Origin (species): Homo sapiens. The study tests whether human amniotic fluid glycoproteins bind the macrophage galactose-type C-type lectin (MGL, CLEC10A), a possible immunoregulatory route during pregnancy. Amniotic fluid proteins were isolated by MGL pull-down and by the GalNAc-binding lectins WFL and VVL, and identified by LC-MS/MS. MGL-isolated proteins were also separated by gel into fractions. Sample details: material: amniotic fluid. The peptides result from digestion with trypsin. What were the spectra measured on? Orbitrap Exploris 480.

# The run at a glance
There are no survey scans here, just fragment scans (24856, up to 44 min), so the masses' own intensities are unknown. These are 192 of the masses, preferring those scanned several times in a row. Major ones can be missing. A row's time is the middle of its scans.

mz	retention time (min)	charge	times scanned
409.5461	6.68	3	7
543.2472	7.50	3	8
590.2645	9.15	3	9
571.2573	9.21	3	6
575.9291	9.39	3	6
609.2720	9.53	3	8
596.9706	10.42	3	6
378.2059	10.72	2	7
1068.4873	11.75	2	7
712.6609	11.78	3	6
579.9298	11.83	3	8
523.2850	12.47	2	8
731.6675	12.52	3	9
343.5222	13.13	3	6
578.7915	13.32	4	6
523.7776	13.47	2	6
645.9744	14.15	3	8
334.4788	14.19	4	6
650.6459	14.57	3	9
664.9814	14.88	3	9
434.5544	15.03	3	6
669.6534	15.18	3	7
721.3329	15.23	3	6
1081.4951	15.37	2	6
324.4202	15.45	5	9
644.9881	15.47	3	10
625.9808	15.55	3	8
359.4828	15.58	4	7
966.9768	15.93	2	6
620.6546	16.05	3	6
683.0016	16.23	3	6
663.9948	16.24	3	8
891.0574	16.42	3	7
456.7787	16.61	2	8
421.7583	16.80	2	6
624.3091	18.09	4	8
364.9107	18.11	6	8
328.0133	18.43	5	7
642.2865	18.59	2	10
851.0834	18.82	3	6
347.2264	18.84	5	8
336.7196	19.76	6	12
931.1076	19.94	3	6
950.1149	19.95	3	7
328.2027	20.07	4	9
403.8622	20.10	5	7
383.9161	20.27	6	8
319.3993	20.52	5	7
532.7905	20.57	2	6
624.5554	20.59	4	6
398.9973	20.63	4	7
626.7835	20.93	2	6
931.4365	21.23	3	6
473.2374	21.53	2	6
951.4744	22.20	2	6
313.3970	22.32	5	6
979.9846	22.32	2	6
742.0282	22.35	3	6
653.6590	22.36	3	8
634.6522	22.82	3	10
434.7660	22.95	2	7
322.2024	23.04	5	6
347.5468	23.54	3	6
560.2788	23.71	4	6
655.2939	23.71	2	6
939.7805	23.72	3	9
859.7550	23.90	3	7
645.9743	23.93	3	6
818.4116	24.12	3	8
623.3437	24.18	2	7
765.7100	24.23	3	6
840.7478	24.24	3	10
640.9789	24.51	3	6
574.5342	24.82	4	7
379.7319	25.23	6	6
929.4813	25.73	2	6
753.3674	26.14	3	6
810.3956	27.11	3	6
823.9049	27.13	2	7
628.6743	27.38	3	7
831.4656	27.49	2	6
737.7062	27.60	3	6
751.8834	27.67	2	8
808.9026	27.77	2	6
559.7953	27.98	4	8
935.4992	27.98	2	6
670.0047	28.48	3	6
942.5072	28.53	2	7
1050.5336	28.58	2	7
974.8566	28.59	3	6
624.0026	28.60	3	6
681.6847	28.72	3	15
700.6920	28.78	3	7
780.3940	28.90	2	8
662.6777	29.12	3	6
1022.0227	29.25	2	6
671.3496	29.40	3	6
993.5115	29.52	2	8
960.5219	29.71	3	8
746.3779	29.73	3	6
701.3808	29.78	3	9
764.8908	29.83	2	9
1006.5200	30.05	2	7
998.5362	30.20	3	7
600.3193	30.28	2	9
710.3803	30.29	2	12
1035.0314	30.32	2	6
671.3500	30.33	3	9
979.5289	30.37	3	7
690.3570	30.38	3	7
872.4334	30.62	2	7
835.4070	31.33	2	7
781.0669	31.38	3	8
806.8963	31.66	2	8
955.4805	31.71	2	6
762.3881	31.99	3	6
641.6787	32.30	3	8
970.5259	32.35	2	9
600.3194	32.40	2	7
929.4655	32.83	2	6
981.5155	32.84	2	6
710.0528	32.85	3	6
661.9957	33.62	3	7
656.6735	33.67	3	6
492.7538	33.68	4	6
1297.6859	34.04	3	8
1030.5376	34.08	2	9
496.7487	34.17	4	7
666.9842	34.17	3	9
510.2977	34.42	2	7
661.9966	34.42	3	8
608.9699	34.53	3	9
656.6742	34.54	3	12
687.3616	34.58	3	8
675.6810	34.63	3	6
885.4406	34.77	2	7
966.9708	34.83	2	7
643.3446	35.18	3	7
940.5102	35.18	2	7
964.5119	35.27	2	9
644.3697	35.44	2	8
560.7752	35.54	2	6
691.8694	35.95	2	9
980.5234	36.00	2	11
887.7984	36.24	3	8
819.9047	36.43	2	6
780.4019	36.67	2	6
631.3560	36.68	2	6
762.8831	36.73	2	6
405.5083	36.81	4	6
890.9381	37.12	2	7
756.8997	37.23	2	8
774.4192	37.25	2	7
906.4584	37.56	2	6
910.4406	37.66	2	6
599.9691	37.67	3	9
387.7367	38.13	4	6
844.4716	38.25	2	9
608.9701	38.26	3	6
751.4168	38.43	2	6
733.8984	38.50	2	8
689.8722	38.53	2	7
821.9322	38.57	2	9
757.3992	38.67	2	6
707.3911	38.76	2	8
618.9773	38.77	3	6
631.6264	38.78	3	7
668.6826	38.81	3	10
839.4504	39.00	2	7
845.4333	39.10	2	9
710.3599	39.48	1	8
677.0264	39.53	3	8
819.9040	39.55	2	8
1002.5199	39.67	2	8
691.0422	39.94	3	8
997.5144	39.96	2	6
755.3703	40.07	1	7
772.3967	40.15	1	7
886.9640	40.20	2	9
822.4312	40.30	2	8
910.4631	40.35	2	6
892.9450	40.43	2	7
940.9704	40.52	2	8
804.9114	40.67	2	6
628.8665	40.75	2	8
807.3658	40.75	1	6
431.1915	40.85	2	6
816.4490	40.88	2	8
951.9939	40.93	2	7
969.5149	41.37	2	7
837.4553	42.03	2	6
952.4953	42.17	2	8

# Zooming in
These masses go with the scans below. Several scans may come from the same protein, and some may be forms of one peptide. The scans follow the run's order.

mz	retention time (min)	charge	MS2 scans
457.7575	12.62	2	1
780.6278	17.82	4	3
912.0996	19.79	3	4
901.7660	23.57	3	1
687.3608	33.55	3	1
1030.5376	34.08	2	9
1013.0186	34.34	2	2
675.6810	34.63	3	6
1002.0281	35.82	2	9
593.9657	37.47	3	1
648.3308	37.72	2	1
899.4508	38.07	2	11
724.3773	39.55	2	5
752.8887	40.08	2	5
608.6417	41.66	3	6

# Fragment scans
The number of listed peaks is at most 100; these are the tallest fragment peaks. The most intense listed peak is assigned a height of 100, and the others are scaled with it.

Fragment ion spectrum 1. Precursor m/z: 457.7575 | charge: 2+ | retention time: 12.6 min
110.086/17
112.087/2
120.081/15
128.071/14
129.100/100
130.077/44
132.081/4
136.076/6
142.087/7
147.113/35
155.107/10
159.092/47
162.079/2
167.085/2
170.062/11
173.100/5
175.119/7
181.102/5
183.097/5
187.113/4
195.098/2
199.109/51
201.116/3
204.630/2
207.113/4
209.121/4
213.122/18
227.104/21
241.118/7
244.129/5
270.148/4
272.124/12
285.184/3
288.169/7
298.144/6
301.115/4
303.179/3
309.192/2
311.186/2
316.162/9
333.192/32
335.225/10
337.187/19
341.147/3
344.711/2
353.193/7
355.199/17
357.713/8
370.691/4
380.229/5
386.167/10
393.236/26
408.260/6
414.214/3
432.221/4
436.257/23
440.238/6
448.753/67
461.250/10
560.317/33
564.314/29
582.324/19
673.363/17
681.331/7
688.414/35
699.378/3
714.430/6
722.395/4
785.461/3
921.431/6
Match: [Delta:H(2)C(2)]-EAKVQWK
Certainty: 60%
Source protein: Immunoglobulin kappa light chain (P0DOX7) (or a close relative), if the peptide is right
Marked peaks: 128.071 (a1) | 147.113 (y1) | 159.092 (imm. W) | 199.109 (a2) | 227.104 (b2) | 316.162 (y2-NH3) | 333.192 (y2) | 337.187 (b3-H2O) | 344.711 (y5++) | 355.199 (b3) | 380.229 (y6++) | 414.214 (int(VQW)) | 436.257 (b4-H2O) | 448.753 (p-H2O++) | 461.250 (y3) | 560.317 (y4) | 564.314 (b5-H2O) | 582.324 (b5) | 688.414 (y5)

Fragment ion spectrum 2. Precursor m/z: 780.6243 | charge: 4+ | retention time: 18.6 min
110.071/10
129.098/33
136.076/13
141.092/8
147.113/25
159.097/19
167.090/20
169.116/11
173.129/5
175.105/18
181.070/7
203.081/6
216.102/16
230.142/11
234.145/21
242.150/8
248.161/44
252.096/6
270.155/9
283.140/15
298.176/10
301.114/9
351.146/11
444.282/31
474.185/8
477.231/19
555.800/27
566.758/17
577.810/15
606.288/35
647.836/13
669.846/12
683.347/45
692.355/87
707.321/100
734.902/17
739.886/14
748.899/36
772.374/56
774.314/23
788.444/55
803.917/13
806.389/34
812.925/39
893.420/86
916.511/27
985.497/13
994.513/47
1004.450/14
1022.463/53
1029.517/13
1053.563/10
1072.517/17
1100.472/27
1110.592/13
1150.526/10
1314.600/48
Match: not identified

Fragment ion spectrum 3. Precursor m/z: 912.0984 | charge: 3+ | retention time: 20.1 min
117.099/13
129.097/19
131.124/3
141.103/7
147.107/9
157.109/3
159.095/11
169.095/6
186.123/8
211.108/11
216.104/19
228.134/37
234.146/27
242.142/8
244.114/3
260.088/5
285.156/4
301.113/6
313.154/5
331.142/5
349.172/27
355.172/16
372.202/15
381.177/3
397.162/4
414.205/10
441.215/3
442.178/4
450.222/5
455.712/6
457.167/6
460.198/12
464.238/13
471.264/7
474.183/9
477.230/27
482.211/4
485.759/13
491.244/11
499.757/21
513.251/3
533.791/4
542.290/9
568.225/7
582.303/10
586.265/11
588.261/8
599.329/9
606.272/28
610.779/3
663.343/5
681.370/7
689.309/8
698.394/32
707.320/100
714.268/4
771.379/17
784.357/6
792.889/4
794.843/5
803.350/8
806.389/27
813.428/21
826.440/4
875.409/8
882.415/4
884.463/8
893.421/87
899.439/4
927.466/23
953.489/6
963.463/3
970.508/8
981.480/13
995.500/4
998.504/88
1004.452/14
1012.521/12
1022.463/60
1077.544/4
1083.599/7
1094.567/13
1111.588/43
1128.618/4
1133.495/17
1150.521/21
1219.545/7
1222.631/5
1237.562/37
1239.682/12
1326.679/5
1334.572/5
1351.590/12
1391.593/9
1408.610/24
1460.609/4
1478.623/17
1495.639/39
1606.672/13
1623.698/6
Match: VQWK[Carbamidomethyl]VDNALQSGNSQESVTEQDSK
Certainty: 75%
Source protein: Immunoglobulin kappa light chain (P0DOX7) (or a close relative), if the peptide is right
Marked peaks: 211.108 (b2-NH3) | 228.134 (b2) | 234.146 (y2) | 301.113 (int(DNA)) | 349.172 (y3) | 372.202 (int(WK[Carbamidomethyl])) | 464.238 (b7++) | 474.183 (int(TEQD)) | 477.230 (y4) | 491.244 (b8-NH3++) | 499.757 (b8++) | 582.303 (b4-NH3) | 588.261 (y5-H2O) | 599.329 (b4) | 606.272 (y5) | 681.370 (b5-NH3) | 689.309 (y6-H2O) | 698.394 (b5) | 707.320 (y6) | 792.889 (b14++) | 803.350 (y15-H2O++) | 806.389 (y7) | 813.428 (b6) | 875.409 (y8-H2O) | 893.421 (y8) | 927.466 (b7) | 970.508 (a8) | 981.480 (b8-NH3) | 998.504 (b8) | 1004.452 (y9-H2O) | 1022.463 (y9) | 1083.599 (a9) | 1094.567 (b9-NH3) | 1111.588 (b9) | 1133.495 (y10-NH3) | 1150.521 (y10) | 1219.545 (y11-H2O) | 1222.631 (b10-NH3) | 1237.562 (y11) | 1326.679 (b11) | 1334.572 (y12-NH3) | 1351.590 (y12) | 1391.593 (y13-NH3) | 1408.610 (y13) | 1478.623 (y14-NH3) | 1495.639 (y14) | 1606.672 (y15-NH3) | 1623.698 (y15)

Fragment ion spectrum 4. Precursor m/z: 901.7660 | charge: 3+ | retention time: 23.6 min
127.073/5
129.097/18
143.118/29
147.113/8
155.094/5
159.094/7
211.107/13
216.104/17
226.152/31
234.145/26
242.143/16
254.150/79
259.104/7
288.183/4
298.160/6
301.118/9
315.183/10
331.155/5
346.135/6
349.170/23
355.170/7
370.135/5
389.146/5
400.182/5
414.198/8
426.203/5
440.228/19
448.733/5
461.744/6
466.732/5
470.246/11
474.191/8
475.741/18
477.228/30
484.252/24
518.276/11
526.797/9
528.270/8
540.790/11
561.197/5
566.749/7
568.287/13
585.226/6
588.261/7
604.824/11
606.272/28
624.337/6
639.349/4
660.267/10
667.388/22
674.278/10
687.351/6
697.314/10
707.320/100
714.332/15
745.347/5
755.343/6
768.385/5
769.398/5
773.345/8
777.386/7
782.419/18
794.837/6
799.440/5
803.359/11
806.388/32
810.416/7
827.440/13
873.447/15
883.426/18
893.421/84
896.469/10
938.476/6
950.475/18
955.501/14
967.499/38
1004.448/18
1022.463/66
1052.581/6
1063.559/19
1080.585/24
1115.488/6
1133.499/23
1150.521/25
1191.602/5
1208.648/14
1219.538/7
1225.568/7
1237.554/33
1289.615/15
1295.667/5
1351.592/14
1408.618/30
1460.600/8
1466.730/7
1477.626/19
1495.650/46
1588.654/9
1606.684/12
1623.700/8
Match: [Delta:H(2)C(2)]-VQWKVDNALQSGNSQESVTEQDSK
Certainty: 75%
Source protein: Immunoglobulin kappa light chain (P0DOX7) (or a close relative), if the peptide is right
Marked peaks: 147.113 (y1) | 159.094 (imm. W) | 226.152 (a2) | 234.145 (y2) | 254.150 (b2) | 259.104 (int(SGN)) | 315.183 (int(WK)) | 331.155 (y3-H2O) | 346.135 (int(SGNS)) | 349.170 (y3) | 400.182 (int(VDNA)) | 414.198 (int(DNAL)) | 440.228 (b3) | 448.733 (b7++) | 475.741 (b8-NH3++) | 477.228 (y4) | 484.252 (b8++) | 540.790 (b9++) | 566.749 (y10-H2O++) | 588.261 (y5-H2O) | 604.824 (b10++) | 606.272 (y5) | 667.388 (b5) | 707.320 (y6) | 768.385 (b14-H2O++) | 777.386 (b14++) | 782.419 (b6) | 803.359 (y15-H2O++) | 806.388 (y7) | 893.421 (y8) | 896.469 (b7) | 950.475 (b8-NH3) | 967.499 (b8) | 1004.448 (y9-H2O) | 1022.463 (y9) | 1052.581 (a9) | 1063.559 (b9-NH3) | 1080.585 (b9) | 1133.499 (y10-NH3) | 1150.521 (y10) | 1191.602 (b10-NH3) | 1208.648 (b10) | 1219.538 (y11-H2O) | 1225.568 (y22++) | 1237.554 (y11) | 1289.615 (y23++) | 1295.667 (b11) | 1351.592 (y12) | 1408.618 (y13) | 1466.730 (b13) | 1477.626 (y14-H2O) | 1495.650 (y14) | 1606.684 (y15-NH3) | 1623.700 (y15)

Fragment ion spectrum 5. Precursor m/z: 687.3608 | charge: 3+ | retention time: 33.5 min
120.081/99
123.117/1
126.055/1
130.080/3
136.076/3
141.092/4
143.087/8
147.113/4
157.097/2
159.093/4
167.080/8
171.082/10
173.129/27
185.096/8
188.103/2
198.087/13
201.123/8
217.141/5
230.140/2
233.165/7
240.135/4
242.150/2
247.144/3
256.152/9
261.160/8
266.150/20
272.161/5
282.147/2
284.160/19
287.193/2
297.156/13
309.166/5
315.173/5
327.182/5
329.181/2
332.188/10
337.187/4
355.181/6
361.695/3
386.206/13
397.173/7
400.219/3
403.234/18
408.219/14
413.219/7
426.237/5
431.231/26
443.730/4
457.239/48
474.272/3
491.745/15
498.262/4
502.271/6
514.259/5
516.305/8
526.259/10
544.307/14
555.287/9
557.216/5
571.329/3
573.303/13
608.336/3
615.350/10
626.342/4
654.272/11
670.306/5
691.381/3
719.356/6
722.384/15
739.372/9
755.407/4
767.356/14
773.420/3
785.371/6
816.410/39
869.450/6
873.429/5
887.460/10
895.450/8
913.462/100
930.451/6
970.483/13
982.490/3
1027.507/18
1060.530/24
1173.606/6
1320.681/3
Match: [Carbamidomethyl]-GTVAAPSVFIFPPSDEQLK
Certainty: 75%
Source protein: Immunoglobulin kappa light chain (P0DOX7), if the peptide is right
Marked peaks: 120.081 (imm. F) | 147.113 (y1) | 173.129 (int(TV-CO)) | 188.103 (a2) | 198.087 (b2-H2O) | 201.123 (int(TV)) | 233.165 (int(FI-CO)) | 240.135 (int(AAP)) | 242.150 (int(QL)) | 247.144 (int(VF)) | 261.160 (int(FI)) | 266.150 (int(PSV-H2O)) | 272.161 (int(TVA)) | 282.147 (int(PPS)) | 284.160 (int(PSV)) | 297.156 (b3-H2O) | 386.206 (b4) | 397.173 (int(PPSD)) | 431.231 (int(PSVF)) | 457.239 (b5) | 557.216 (int(PSDEQ)) | 654.272 (int(PPSDEQ)) | 670.306 (int(PSDEQL)) | 691.381 (int(PSVFIF)) | 719.356 (y6) | 722.384 (b8-H2O) | 816.410 (y7) | 869.450 (b9-H2O) | 887.460 (b9) | 895.450 (y8-H2O) | 913.462 (y8) | 1060.530 (y9) | 1173.606 (y10) | 1320.681 (y11)

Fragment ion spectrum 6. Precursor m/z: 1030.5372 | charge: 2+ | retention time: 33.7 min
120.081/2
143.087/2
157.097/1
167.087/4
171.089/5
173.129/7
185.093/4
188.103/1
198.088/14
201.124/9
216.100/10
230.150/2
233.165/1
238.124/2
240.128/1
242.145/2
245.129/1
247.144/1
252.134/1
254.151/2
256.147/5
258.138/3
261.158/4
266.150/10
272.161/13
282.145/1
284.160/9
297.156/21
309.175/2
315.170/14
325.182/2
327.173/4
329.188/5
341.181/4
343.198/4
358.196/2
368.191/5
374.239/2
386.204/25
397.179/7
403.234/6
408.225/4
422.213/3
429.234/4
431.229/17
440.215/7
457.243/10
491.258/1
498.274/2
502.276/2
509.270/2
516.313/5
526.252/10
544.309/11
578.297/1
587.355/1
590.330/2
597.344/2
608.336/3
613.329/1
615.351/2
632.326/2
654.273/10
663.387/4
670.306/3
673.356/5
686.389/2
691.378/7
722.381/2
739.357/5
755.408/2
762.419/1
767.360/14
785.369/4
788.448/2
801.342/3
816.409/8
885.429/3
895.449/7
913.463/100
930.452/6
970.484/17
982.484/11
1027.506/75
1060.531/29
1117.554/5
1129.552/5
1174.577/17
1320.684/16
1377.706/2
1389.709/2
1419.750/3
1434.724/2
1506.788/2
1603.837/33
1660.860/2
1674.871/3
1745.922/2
Match: [Carbamidomethyl]-GTVAAPSVFIFPPSDEQLK
Certainty: 70%
Source protein: Immunoglobulin kappa light chain (P0DOX7), if the peptide is right
Marked peaks: 120.081 (imm. F) | 157.097 (int(PS-CO)) | 173.129 (int(TV-CO)) | 185.093 (int(PS)) | 188.103 (a2) | 198.088 (b2-H2O) | 201.124 (int(TV)) | 216.100 (b2) | 233.165 (int(FI-CO)) | 245.129 (int(FP)) | 247.144 (int(VF)) | 254.151 (int(TVA-H2O)) | 261.158 (int(FI)) | 266.150 (int(PSV-H2O)) | 272.161 (int(TVA)) | 282.145 (int(PPS)) | 284.160 (int(PSV)) | 297.156 (b3-H2O) | 315.170 (b3) | 343.198 (int(TVAA)) | 368.191 (b4-H2O) | 386.204 (b4) | 408.225 (int(FIF)) | 431.229 (int(PSVF)) | 457.243 (b5) | 632.326 (y5) | 654.273 (int(PPSDEQ)) | 670.306 (int(PSDEQL)) | 691.378 (int(PSVFIF)) | 722.381 (b8-H2O) | 816.409 (y7) | 895.449 (y8-H2O) | 913.463 (y8) | 1060.531 (y9) | 1320.684 (y11) | 1419.750 (y12) | 1506.788 (y13) | 1603.837 (y14) | 1674.871 (y15) | 1745.922 (y16)

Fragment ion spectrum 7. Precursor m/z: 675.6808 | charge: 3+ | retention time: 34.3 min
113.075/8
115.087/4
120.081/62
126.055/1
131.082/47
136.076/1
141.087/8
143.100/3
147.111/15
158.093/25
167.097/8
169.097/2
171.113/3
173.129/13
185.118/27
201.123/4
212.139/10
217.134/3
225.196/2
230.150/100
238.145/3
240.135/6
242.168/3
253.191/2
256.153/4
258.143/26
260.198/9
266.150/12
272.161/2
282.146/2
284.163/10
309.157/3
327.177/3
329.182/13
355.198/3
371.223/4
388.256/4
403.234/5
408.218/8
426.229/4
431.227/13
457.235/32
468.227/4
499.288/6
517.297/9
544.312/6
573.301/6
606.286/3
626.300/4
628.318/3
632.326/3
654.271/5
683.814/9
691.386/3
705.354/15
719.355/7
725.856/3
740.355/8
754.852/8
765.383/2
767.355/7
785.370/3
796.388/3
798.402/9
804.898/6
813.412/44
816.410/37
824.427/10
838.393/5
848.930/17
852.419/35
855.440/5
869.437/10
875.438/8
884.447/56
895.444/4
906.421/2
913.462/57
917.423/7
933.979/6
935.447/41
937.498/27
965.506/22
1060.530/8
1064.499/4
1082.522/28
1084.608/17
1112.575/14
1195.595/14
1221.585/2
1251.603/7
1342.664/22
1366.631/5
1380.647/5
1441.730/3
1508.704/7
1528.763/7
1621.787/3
Match: unassigned

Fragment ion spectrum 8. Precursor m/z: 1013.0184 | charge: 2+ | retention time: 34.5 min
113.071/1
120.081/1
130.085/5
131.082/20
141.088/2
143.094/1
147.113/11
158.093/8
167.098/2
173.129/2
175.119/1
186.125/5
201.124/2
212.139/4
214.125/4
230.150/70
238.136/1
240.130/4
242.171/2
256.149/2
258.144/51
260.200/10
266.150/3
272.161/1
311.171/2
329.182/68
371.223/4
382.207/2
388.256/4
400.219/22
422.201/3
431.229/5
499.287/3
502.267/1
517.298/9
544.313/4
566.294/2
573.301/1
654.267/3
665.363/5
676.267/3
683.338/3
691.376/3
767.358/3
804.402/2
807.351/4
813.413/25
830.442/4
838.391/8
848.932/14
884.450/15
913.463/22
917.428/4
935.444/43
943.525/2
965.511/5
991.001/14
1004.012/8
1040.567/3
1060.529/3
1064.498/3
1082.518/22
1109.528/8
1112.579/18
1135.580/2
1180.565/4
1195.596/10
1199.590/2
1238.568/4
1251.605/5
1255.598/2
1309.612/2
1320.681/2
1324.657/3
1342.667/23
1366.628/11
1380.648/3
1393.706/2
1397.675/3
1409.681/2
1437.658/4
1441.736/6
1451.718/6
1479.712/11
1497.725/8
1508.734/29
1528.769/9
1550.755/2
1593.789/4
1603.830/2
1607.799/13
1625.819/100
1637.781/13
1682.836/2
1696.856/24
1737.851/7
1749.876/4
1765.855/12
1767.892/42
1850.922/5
Match: GTVAAPSVFIFPPSDEQLK with a sodium ion in place of a proton (+21.982 Da); the site is not settled
Certainty: 90%
Source protein: Immunoglobulin kappa light chain (P0DOX7)
Marked peaks: 120.081 (imm. F) | 130.085 (y1-NH3) | 131.082 (a2) | 147.113 (y1) | 173.129 (int(TV-CO)) | 201.124 (int(TV)) | 230.150 (a3) | 258.144 (b3) | 260.200 (y2) | 272.161 (int(TVA)) | 311.171 (b4-H2O) | 329.182 (b4) | 382.207 (b5-H2O) | 388.256 (y3) | 400.219 (b5) | 431.229 (int(PSVF)) | 499.287 (y4-H2O) | 517.298 (y4) | 544.313 (int(PSVFI)) | 566.294 (b7-H2O) | 665.363 (b8-H2O) | 804.402 (y14-H2O++) | 813.413 (y14++) | 830.442 (b9) | 838.391 (y7) | 848.932 (y15++) | 884.450 (y16++) | 917.428 (y8-H2O) | 935.444 (y8) | 943.525 (b10) | 1004.012 (p-H2O++) | 1064.498 (y9-H2O) | 1082.518 (y9) | 1195.596 (y10) | 1324.657 (y11-H2O) | 1342.667 (y11) | 1441.736 (y12) | 1508.734 (b15) | 1528.769 (y13) | 1607.799 (y14-H2O) | 1625.819 (y14) | 1637.781 (b16) | 1696.856 (y15) | 1737.851 (a17) | 1749.876 (y16-H2O) | 1765.855 (b17) | 1767.892 (y16)

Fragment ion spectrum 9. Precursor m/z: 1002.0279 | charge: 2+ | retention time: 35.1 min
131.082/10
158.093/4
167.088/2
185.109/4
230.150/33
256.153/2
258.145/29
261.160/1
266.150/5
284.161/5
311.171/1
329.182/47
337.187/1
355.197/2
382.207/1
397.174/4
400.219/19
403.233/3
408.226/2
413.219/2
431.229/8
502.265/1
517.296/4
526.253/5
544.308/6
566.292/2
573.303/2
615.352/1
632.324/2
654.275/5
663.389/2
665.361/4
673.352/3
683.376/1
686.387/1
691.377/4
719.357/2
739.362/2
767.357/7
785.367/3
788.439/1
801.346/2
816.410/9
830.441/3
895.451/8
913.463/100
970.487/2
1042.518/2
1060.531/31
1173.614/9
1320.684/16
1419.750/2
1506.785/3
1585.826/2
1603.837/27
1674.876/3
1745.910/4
Against scan 8, the neutral mass is about 21.98 Da lighter. The peaks in common include that scan's b3, b4, b5, b9 and y4. Shifted by that mass: scan 8's y7 to 816.410, y8 to 913.463, y9 to 1060.531, y10 to 1173.614, y11 to 1320.684.
Match: GTVAAPSVFIFPPSDEQLK
Certainty: 99%
Source protein: Immunoglobulin kappa light chain (P0DOX7)
Marked peaks: 131.082 (a2) | 230.150 (a3) | 258.145 (b3) | 261.160 (int(FI)) | 266.150 (int(PSV-H2O)) | 284.161 (int(PSV)) | 311.171 (b4-H2O) | 329.182 (b4) | 355.197 (int(APSV)) | 382.207 (b5-H2O) | 397.174 (int(PPSD)) | 400.219 (b5) | 408.226 (int(FIF)) | 431.229 (int(PSVF)) | 517.296 (y4) | 566.292 (b7-H2O) | 632.324 (y5) | 654.275 (int(PPSDEQ)) | 665.361 (b8-H2O) | 683.376 (b8) | 691.377 (int(PSVFIF)) | 719.357 (y6) | 816.410 (y7) | 830.441 (b9) | 895.451 (y8-H2O) | 913.463 (y8) | 1042.518 (y9-H2O) | 1060.531 (y9) | 1173.614 (y10) | 1320.684 (y11) | 1419.750 (y12) | 1506.785 (y13) | 1585.826 (y14-H2O) | 1603.837 (y14) | 1674.876 (y15) | 1745.910 (y16)

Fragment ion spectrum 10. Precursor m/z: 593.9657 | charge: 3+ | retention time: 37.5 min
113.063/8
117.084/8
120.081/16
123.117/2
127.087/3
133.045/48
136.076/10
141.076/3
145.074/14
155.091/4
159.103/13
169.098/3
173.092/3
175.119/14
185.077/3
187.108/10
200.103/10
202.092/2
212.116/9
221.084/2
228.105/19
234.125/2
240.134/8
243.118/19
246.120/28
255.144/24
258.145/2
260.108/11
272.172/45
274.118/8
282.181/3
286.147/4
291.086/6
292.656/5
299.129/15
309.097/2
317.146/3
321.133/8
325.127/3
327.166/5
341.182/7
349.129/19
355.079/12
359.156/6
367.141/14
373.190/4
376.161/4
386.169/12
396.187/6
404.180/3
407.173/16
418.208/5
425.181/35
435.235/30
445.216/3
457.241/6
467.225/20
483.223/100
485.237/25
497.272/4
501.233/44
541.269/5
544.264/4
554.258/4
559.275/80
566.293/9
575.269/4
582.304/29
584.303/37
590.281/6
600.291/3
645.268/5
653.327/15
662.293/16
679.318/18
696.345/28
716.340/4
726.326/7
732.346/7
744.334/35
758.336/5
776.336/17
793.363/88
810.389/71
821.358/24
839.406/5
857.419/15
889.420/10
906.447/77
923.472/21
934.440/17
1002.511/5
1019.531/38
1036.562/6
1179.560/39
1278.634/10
Match: SGTAS[Dehydrated]VVC[Carbamidomethyl]LLNNFYPR
Certainty: 65%
Other candidates: S[Dehydrated]GTASVVC[Carbamidomethyl]LLNNFYPR (5%); SGT[Dehydrated]ASVVC[Carbamidomethyl]LLNNFYPR (5%)
Source protein: Immunoglobulin kappa light chain (P0DOX7) (or a close relative), if the peptide is right
Marked peaks for the leading candidate: 120.081 (imm. F) | 136.076 (imm. Y) | 169.098 (int(S[Dehydrated]V)) | 173.092 (int(TA)) | 175.119 (y1) | 240.134 (int(AS[Dehydrated]V)) | 255.144 (y2-NH3) | 260.108 (int(VC[Carbamidomethyl])) | 272.172 (y2) | 317.146 (b4) | 341.182 (int(TAS[Dehydrated]V)) | 373.190 (int(VC[Carbamidomethyl]L)) | 376.161 (int(NNF)) | 386.169 (b5) | 418.208 (y3-NH3) | 425.181 (int(NFY)) | 435.235 (y3) | 457.241 (a6) | 467.225 (b6-H2O) | 485.237 (b6) | 566.293 (b7-H2O) | 582.304 (y4) | 584.303 (b7) | 590.281 (y9-NH3++) | 679.318 (y5-NH3) | 696.345 (y5) | 716.340 (a8) | 726.326 (b8-H2O) | 744.334 (b8) | 793.363 (y6-NH3) | 810.389 (y6) | 839.406 (b9-H2O) | 857.419 (b9) | 906.447 (y7-NH3) | 923.472 (y7) | 1019.531 (y8-NH3) | 1036.562 (y8) | 1179.560 (y9-NH3) | 1278.634 (y10-NH3)

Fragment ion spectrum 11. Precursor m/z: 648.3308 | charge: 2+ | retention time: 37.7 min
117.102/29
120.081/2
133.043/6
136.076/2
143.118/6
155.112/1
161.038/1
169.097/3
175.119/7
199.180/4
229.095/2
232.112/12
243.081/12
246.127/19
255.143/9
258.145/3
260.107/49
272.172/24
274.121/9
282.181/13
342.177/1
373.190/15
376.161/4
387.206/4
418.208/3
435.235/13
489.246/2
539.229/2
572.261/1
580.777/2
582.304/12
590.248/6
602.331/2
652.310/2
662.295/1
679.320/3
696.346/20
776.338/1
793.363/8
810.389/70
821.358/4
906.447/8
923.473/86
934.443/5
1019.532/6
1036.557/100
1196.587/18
Match: VC[Carbamidomethyl]LLNNFYPR
Certainty: 99%
Source protein: Immunoglobulin kappa light chain (P0DOX7) (or a close relative)
Marked peaks: 120.081 (imm. F) | 133.043 (imm. C(cam)) | 136.076 (imm. Y) | 175.119 (y1) | 229.095 (int(NN)) | 232.112 (a2) | 246.127 (int(C[Carbamidomethyl]L-CO)) | 255.143 (y2-NH3) | 260.107 (b2) | 272.172 (y2) | 274.121 (int(C[Carbamidomethyl]L)) | 342.177 (int(LNN)) | 373.190 (b3) | 376.161 (int(NNF)) | 387.206 (int(C[Carbamidomethyl]LL)) | 418.208 (y3-NH3) | 435.235 (y3) | 489.246 (int(LNNF)) | 539.229 (int(NNFY)) | 582.304 (y4) | 679.320 (y5-NH3) | 696.346 (y5) | 793.363 (y6-NH3) | 810.389 (y6) | 906.447 (y7-NH3) | 923.473 (y7) | 1019.532 (y8-NH3) | 1036.557 (y8) | 1196.587 (y9)

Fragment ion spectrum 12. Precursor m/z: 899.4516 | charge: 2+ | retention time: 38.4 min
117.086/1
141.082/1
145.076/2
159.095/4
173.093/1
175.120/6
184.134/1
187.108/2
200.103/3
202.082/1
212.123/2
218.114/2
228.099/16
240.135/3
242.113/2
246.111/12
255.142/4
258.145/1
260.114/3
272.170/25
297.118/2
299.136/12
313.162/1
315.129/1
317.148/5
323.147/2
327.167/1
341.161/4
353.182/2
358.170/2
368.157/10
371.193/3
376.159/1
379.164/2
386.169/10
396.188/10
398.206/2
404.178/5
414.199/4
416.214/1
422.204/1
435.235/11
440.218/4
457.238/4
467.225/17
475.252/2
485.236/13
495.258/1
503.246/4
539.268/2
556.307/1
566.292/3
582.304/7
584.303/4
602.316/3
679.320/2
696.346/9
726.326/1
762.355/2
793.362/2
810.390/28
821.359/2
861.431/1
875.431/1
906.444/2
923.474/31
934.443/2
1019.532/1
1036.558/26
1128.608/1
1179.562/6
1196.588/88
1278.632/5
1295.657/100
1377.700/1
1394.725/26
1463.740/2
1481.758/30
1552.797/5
Compared with scan 11, this peptide measures about 502.24 Da heavier. Shared peaks include scan 11's y2, y3, y4, y5, y6, y7, y8 and y9. Shifted by that mass: scan 11's b3 to 875.431 (b9 here).
Match: SGTASVVC[Carbamidomethyl]LLNNFYPR
Certainty: 99%
Source protein: Immunoglobulin kappa light chain (P0DOX7) (or a close relative)
Marked peaks: 173.093 (int(TA)) | 175.120 (y1) | 187.108 (int(SV)) | 218.114 (a3) | 228.099 (b3-H2O) | 240.135 (int(ASV-H2O)) | 246.111 (b3) | 255.142 (y2-NH3) | 258.145 (int(ASV)) | 272.170 (y2) | 299.136 (b4-H2O) | 317.148 (b4) | 376.159 (int(NNF)) | 386.169 (b5-H2O) | 404.178 (b5) | 435.235 (y3) | 475.252 (a6) | 485.236 (b6-H2O) | 503.246 (b6) | 582.304 (y4) | 584.303 (b7-H2O) | 602.316 (b7) | 679.320 (y5-NH3) | 696.346 (y5) | 793.362 (y6-NH3) | 810.390 (y6) | 875.431 (b9) | 906.444 (y7-NH3) | 923.474 (y7) | 1019.532 (y8-NH3) | 1036.558 (y8) | 1179.562 (y9-NH3) | 1196.588 (y9) | 1278.632 (y10-NH3) | 1295.657 (y10) | 1377.700 (y11-NH3) | 1394.725 (y11) | 1463.740 (y12-H2O) | 1481.758 (y12) | 1552.797 (y13)

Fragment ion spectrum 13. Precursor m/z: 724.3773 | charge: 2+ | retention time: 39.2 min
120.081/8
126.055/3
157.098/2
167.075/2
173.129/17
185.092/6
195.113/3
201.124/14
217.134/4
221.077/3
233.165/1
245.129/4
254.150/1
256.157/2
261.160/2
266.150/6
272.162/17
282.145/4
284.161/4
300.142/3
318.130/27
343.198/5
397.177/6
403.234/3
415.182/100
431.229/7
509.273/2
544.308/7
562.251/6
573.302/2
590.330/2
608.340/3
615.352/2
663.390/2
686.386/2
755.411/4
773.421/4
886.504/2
Match: TVAAPSVFIFPPSD
Certainty: 99%
Source protein: Immunoglobulin kappa light chain (P0DOX7) (or a close relative)
Marked peaks: 120.081 (imm. F) | 157.098 (int(PS-CO)) | 173.129 (a2) | 185.092 (int(PS)) | 195.113 (int(PP)) | 201.124 (b2) | 217.134 (int(FP-CO)) | 221.077 (y2) | 233.165 (int(FI-CO)) | 245.129 (int(FP)) | 254.150 (b3-H2O) | 261.160 (int(FI)) | 266.150 (int(PSV-H2O)) | 272.162 (b3) | 282.145 (int(PPS)) | 284.161 (int(PSV)) | 318.130 (y3) | 343.198 (b4) | 415.182 (y4) | 431.229 (int(PSVF)) | 509.273 (b6-H2O) | 562.251 (y5) | 608.340 (b7-H2O) | 755.411 (b8-H2O) | 773.421 (b8) | 886.504 (b9)

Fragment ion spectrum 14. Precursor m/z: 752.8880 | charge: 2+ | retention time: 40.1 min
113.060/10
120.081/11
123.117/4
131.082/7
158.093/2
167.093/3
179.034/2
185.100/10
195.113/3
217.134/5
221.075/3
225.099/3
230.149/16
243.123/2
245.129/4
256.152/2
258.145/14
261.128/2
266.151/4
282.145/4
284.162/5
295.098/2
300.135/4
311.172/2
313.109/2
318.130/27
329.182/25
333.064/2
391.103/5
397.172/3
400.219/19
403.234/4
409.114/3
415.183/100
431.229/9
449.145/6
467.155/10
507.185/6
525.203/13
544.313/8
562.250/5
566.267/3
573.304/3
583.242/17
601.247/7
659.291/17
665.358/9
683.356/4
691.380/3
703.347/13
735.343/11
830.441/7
Compared with scan 13, the neutral mass is about 57.02 Da heavier. The peaks in common include scan 13's y2, y3, y4 and y5. Moved by the same mass: that scan's b2 to 258.145 (b3 here), b3 to 329.182 (b4 here), b4 to 400.219 (b5 here), b8 to 830.441 (b9 here).
Match: GTVAAPSVFIFPPSD
Certainty: 99%
Source protein: Immunoglobulin kappa light chain (P0DOX7)
Marked peaks: 120.081 (imm. F) | 131.082 (a2) | 195.113 (int(PP)) | 217.134 (int(FP-CO)) | 221.075 (y2) | 230.149 (a3) | 245.129 (int(FP)) | 258.145 (b3) | 266.151 (int(PSV-H2O)) | 282.145 (int(PPS)) | 284.162 (int(PSV)) | 311.172 (b4-H2O) | 318.130 (y3) | 329.182 (b4) | 397.172 (y4-H2O) | 400.219 (b5) | 415.183 (y4) | 431.229 (int(PSVF)) | 544.313 (int(PSVFI)) | 562.250 (y5) | 665.358 (b8-H2O) | 691.380 (int(PSVFIF)) | 830.441 (b9)

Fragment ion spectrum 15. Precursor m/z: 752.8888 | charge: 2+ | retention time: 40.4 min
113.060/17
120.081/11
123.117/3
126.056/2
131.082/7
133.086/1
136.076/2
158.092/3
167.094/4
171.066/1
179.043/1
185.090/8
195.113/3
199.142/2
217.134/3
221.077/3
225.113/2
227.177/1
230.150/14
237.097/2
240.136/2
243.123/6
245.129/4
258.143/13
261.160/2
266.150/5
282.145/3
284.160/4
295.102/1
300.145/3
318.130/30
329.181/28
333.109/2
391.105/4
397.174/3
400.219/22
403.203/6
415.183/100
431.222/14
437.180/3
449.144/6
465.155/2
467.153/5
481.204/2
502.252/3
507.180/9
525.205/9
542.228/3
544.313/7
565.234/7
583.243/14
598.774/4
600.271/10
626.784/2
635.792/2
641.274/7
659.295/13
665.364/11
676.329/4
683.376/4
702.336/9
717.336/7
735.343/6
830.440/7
The same precursor as scan 14 and at about the same time. The peaks in common include scan 14's b3, b4, b5, b9, y2, y3 and y4.
Match: GTVAAPSVFIFPPSD
Certainty: 99%
Source protein: Immunoglobulin kappa light chain (P0DOX7)
Marked peaks: 120.081 (imm. F) | 131.082 (a2) | 195.113 (int(PP)) | 217.134 (int(FP-CO)) | 221.077 (y2) | 230.150 (a3) | 240.136 (b3-H2O) | 245.129 (int(FP)) | 258.143 (b3) | 261.160 (int(FI)) | 266.150 (int(PSV-H2O)) | 282.145 (int(PPS)) | 284.160 (int(PSV)) | 318.130 (y3) | 329.181 (b4) | 397.174 (y4-H2O) | 400.219 (b5) | 415.183 (y4) | 544.313 (int(PSVFI)) | 665.364 (b8-H2O) | 683.376 (b8) | 830.440 (b9)

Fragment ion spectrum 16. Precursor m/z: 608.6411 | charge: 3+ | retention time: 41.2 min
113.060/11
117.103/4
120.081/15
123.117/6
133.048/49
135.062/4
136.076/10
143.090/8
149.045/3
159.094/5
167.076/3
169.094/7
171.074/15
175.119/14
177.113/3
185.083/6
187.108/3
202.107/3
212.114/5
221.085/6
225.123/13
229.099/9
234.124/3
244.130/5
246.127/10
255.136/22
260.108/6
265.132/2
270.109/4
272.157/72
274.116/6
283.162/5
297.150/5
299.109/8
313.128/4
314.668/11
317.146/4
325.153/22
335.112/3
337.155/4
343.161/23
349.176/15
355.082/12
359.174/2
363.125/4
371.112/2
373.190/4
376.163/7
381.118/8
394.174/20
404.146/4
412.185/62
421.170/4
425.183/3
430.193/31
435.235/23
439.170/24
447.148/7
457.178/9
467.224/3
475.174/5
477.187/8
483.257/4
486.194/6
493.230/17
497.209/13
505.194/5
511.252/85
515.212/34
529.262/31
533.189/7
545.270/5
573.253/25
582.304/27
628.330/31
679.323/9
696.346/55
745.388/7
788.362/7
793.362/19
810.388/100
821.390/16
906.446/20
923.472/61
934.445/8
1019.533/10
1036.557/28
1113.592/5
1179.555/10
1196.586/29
Relative to scan 12, this peptide measures about 26.01 Da heavier. The peaks in common include that scan's y1, y3, y4, y5, y6, y7, y8 and y9. Shifted by that mass: scan 12's b4 to 343.161, b5 to 430.193, b6 to 529.262, b7 to 628.330.
Match: [Delta:H(2)C(2)]-SGTASVVC[Carbamidomethyl]LLNNFYPR
Certainty: 85%
Source protein: Immunoglobulin kappa light chain (P0DOX7) (or a close relative)
Marked peaks: 120.081 (imm. F) | 136.076 (imm. Y) | 171.074 (b2) | 175.119 (y1) | 187.108 (int(SV)) | 244.130 (a3) | 260.108 (int(VC[Carbamidomethyl])) | 317.146 (int(GTAS)) | 325.153 (b4-H2O) | 343.161 (b4) | 359.174 (int(VVC[Carbamidomethyl])) | 373.190 (int(VC[Carbamidomethyl]L)) | 376.163 (int(NNF)) | 412.185 (b5-H2O) | 425.183 (int(NFY)) | 430.193 (b5) | 435.235 (y3) | 511.252 (b6-H2O) | 529.262 (b6) | 582.304 (y4) | 628.330 (b7) | 679.323 (y5-NH3) | 696.346 (y5) | 788.362 (b8) | 793.362 (y6-NH3) | 810.388 (y6) | 906.446 (y7-NH3) | 923.472 (y7) | 1019.533 (y8-NH3) | 1036.557 (y8) | 1179.555 (y9-NH3) | 1196.586 (y9)

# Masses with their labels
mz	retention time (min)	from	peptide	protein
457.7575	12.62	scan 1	[Delta:H(2)C(2)]-EAKVQWK (uncertain)	Immunoglobulin kappa light chain (P0DOX7) (or a close relative), if the peptide is right
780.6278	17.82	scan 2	not assigned	-
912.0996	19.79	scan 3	VQWK[Carbamidomethyl]VDNALQSGNSQESVTEQDSK (uncertain)	Immunoglobulin kappa light chain (P0DOX7) (or a close relative), if the peptide is right
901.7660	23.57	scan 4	[Delta:H(2)C(2)]-VQWKVDNALQSGNSQESVTEQDSK (uncertain)	Immunoglobulin kappa light chain (P0DOX7) (or a close relative), if the peptide is right
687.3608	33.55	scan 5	[Carbamidomethyl]-GTVAAPSVFIFPPSDEQLK (uncertain)	Immunoglobulin kappa light chain (P0DOX7), if the peptide is right
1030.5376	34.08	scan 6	[Carbamidomethyl]-GTVAAPSVFIFPPSDEQLK (uncertain)	Immunoglobulin kappa light chain (P0DOX7), if the peptide is right
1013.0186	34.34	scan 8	GTVAAPSVFIFPPSDEQLK + a sodium ion in place of a proton (+21.982 Da) (site open)	Immunoglobulin kappa light chain (P0DOX7)
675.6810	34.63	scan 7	not assigned	-
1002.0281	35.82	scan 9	GTVAAPSVFIFPPSDEQLK	Immunoglobulin kappa light chain (P0DOX7)
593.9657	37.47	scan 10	SGTAS[Dehydrated]VVC[Carbamidomethyl]LLNNFYPR (uncertain)	Immunoglobulin kappa light chain (P0DOX7) (or a close relative), if the peptide is right
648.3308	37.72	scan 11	VC[Carbamidomethyl]LLNNFYPR	Immunoglobulin kappa light chain (P0DOX7) (or a close relative)
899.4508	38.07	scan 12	SGTASVVC[Carbamidomethyl]LLNNFYPR	Immunoglobulin kappa light chain (P0DOX7) (or a close relative)
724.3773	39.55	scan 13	TVAAPSVFIFPPSD	Immunoglobulin kappa light chain (P0DOX7) (or a close relative)
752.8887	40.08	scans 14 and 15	GTVAAPSVFIFPPSD	Immunoglobulin kappa light chain (P0DOX7)
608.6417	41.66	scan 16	[Delta:H(2)C(2)]-SGTASVVC[Carbamidomethyl]LLNNFYPR	Immunoglobulin kappa light chain (P0DOX7) (or a close relative)

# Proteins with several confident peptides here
- Scans 8, 9, 11, 12, 13, 14, 15 and 16: 5 peptides of Immunoglobulin kappa light chain (P0DOX7). These scans cover residues 108-142 of its 214 residues. 3 of the peptides could also come from a close relative. Scans 1, 3, 4, 5, 6 and 10 may belong here too.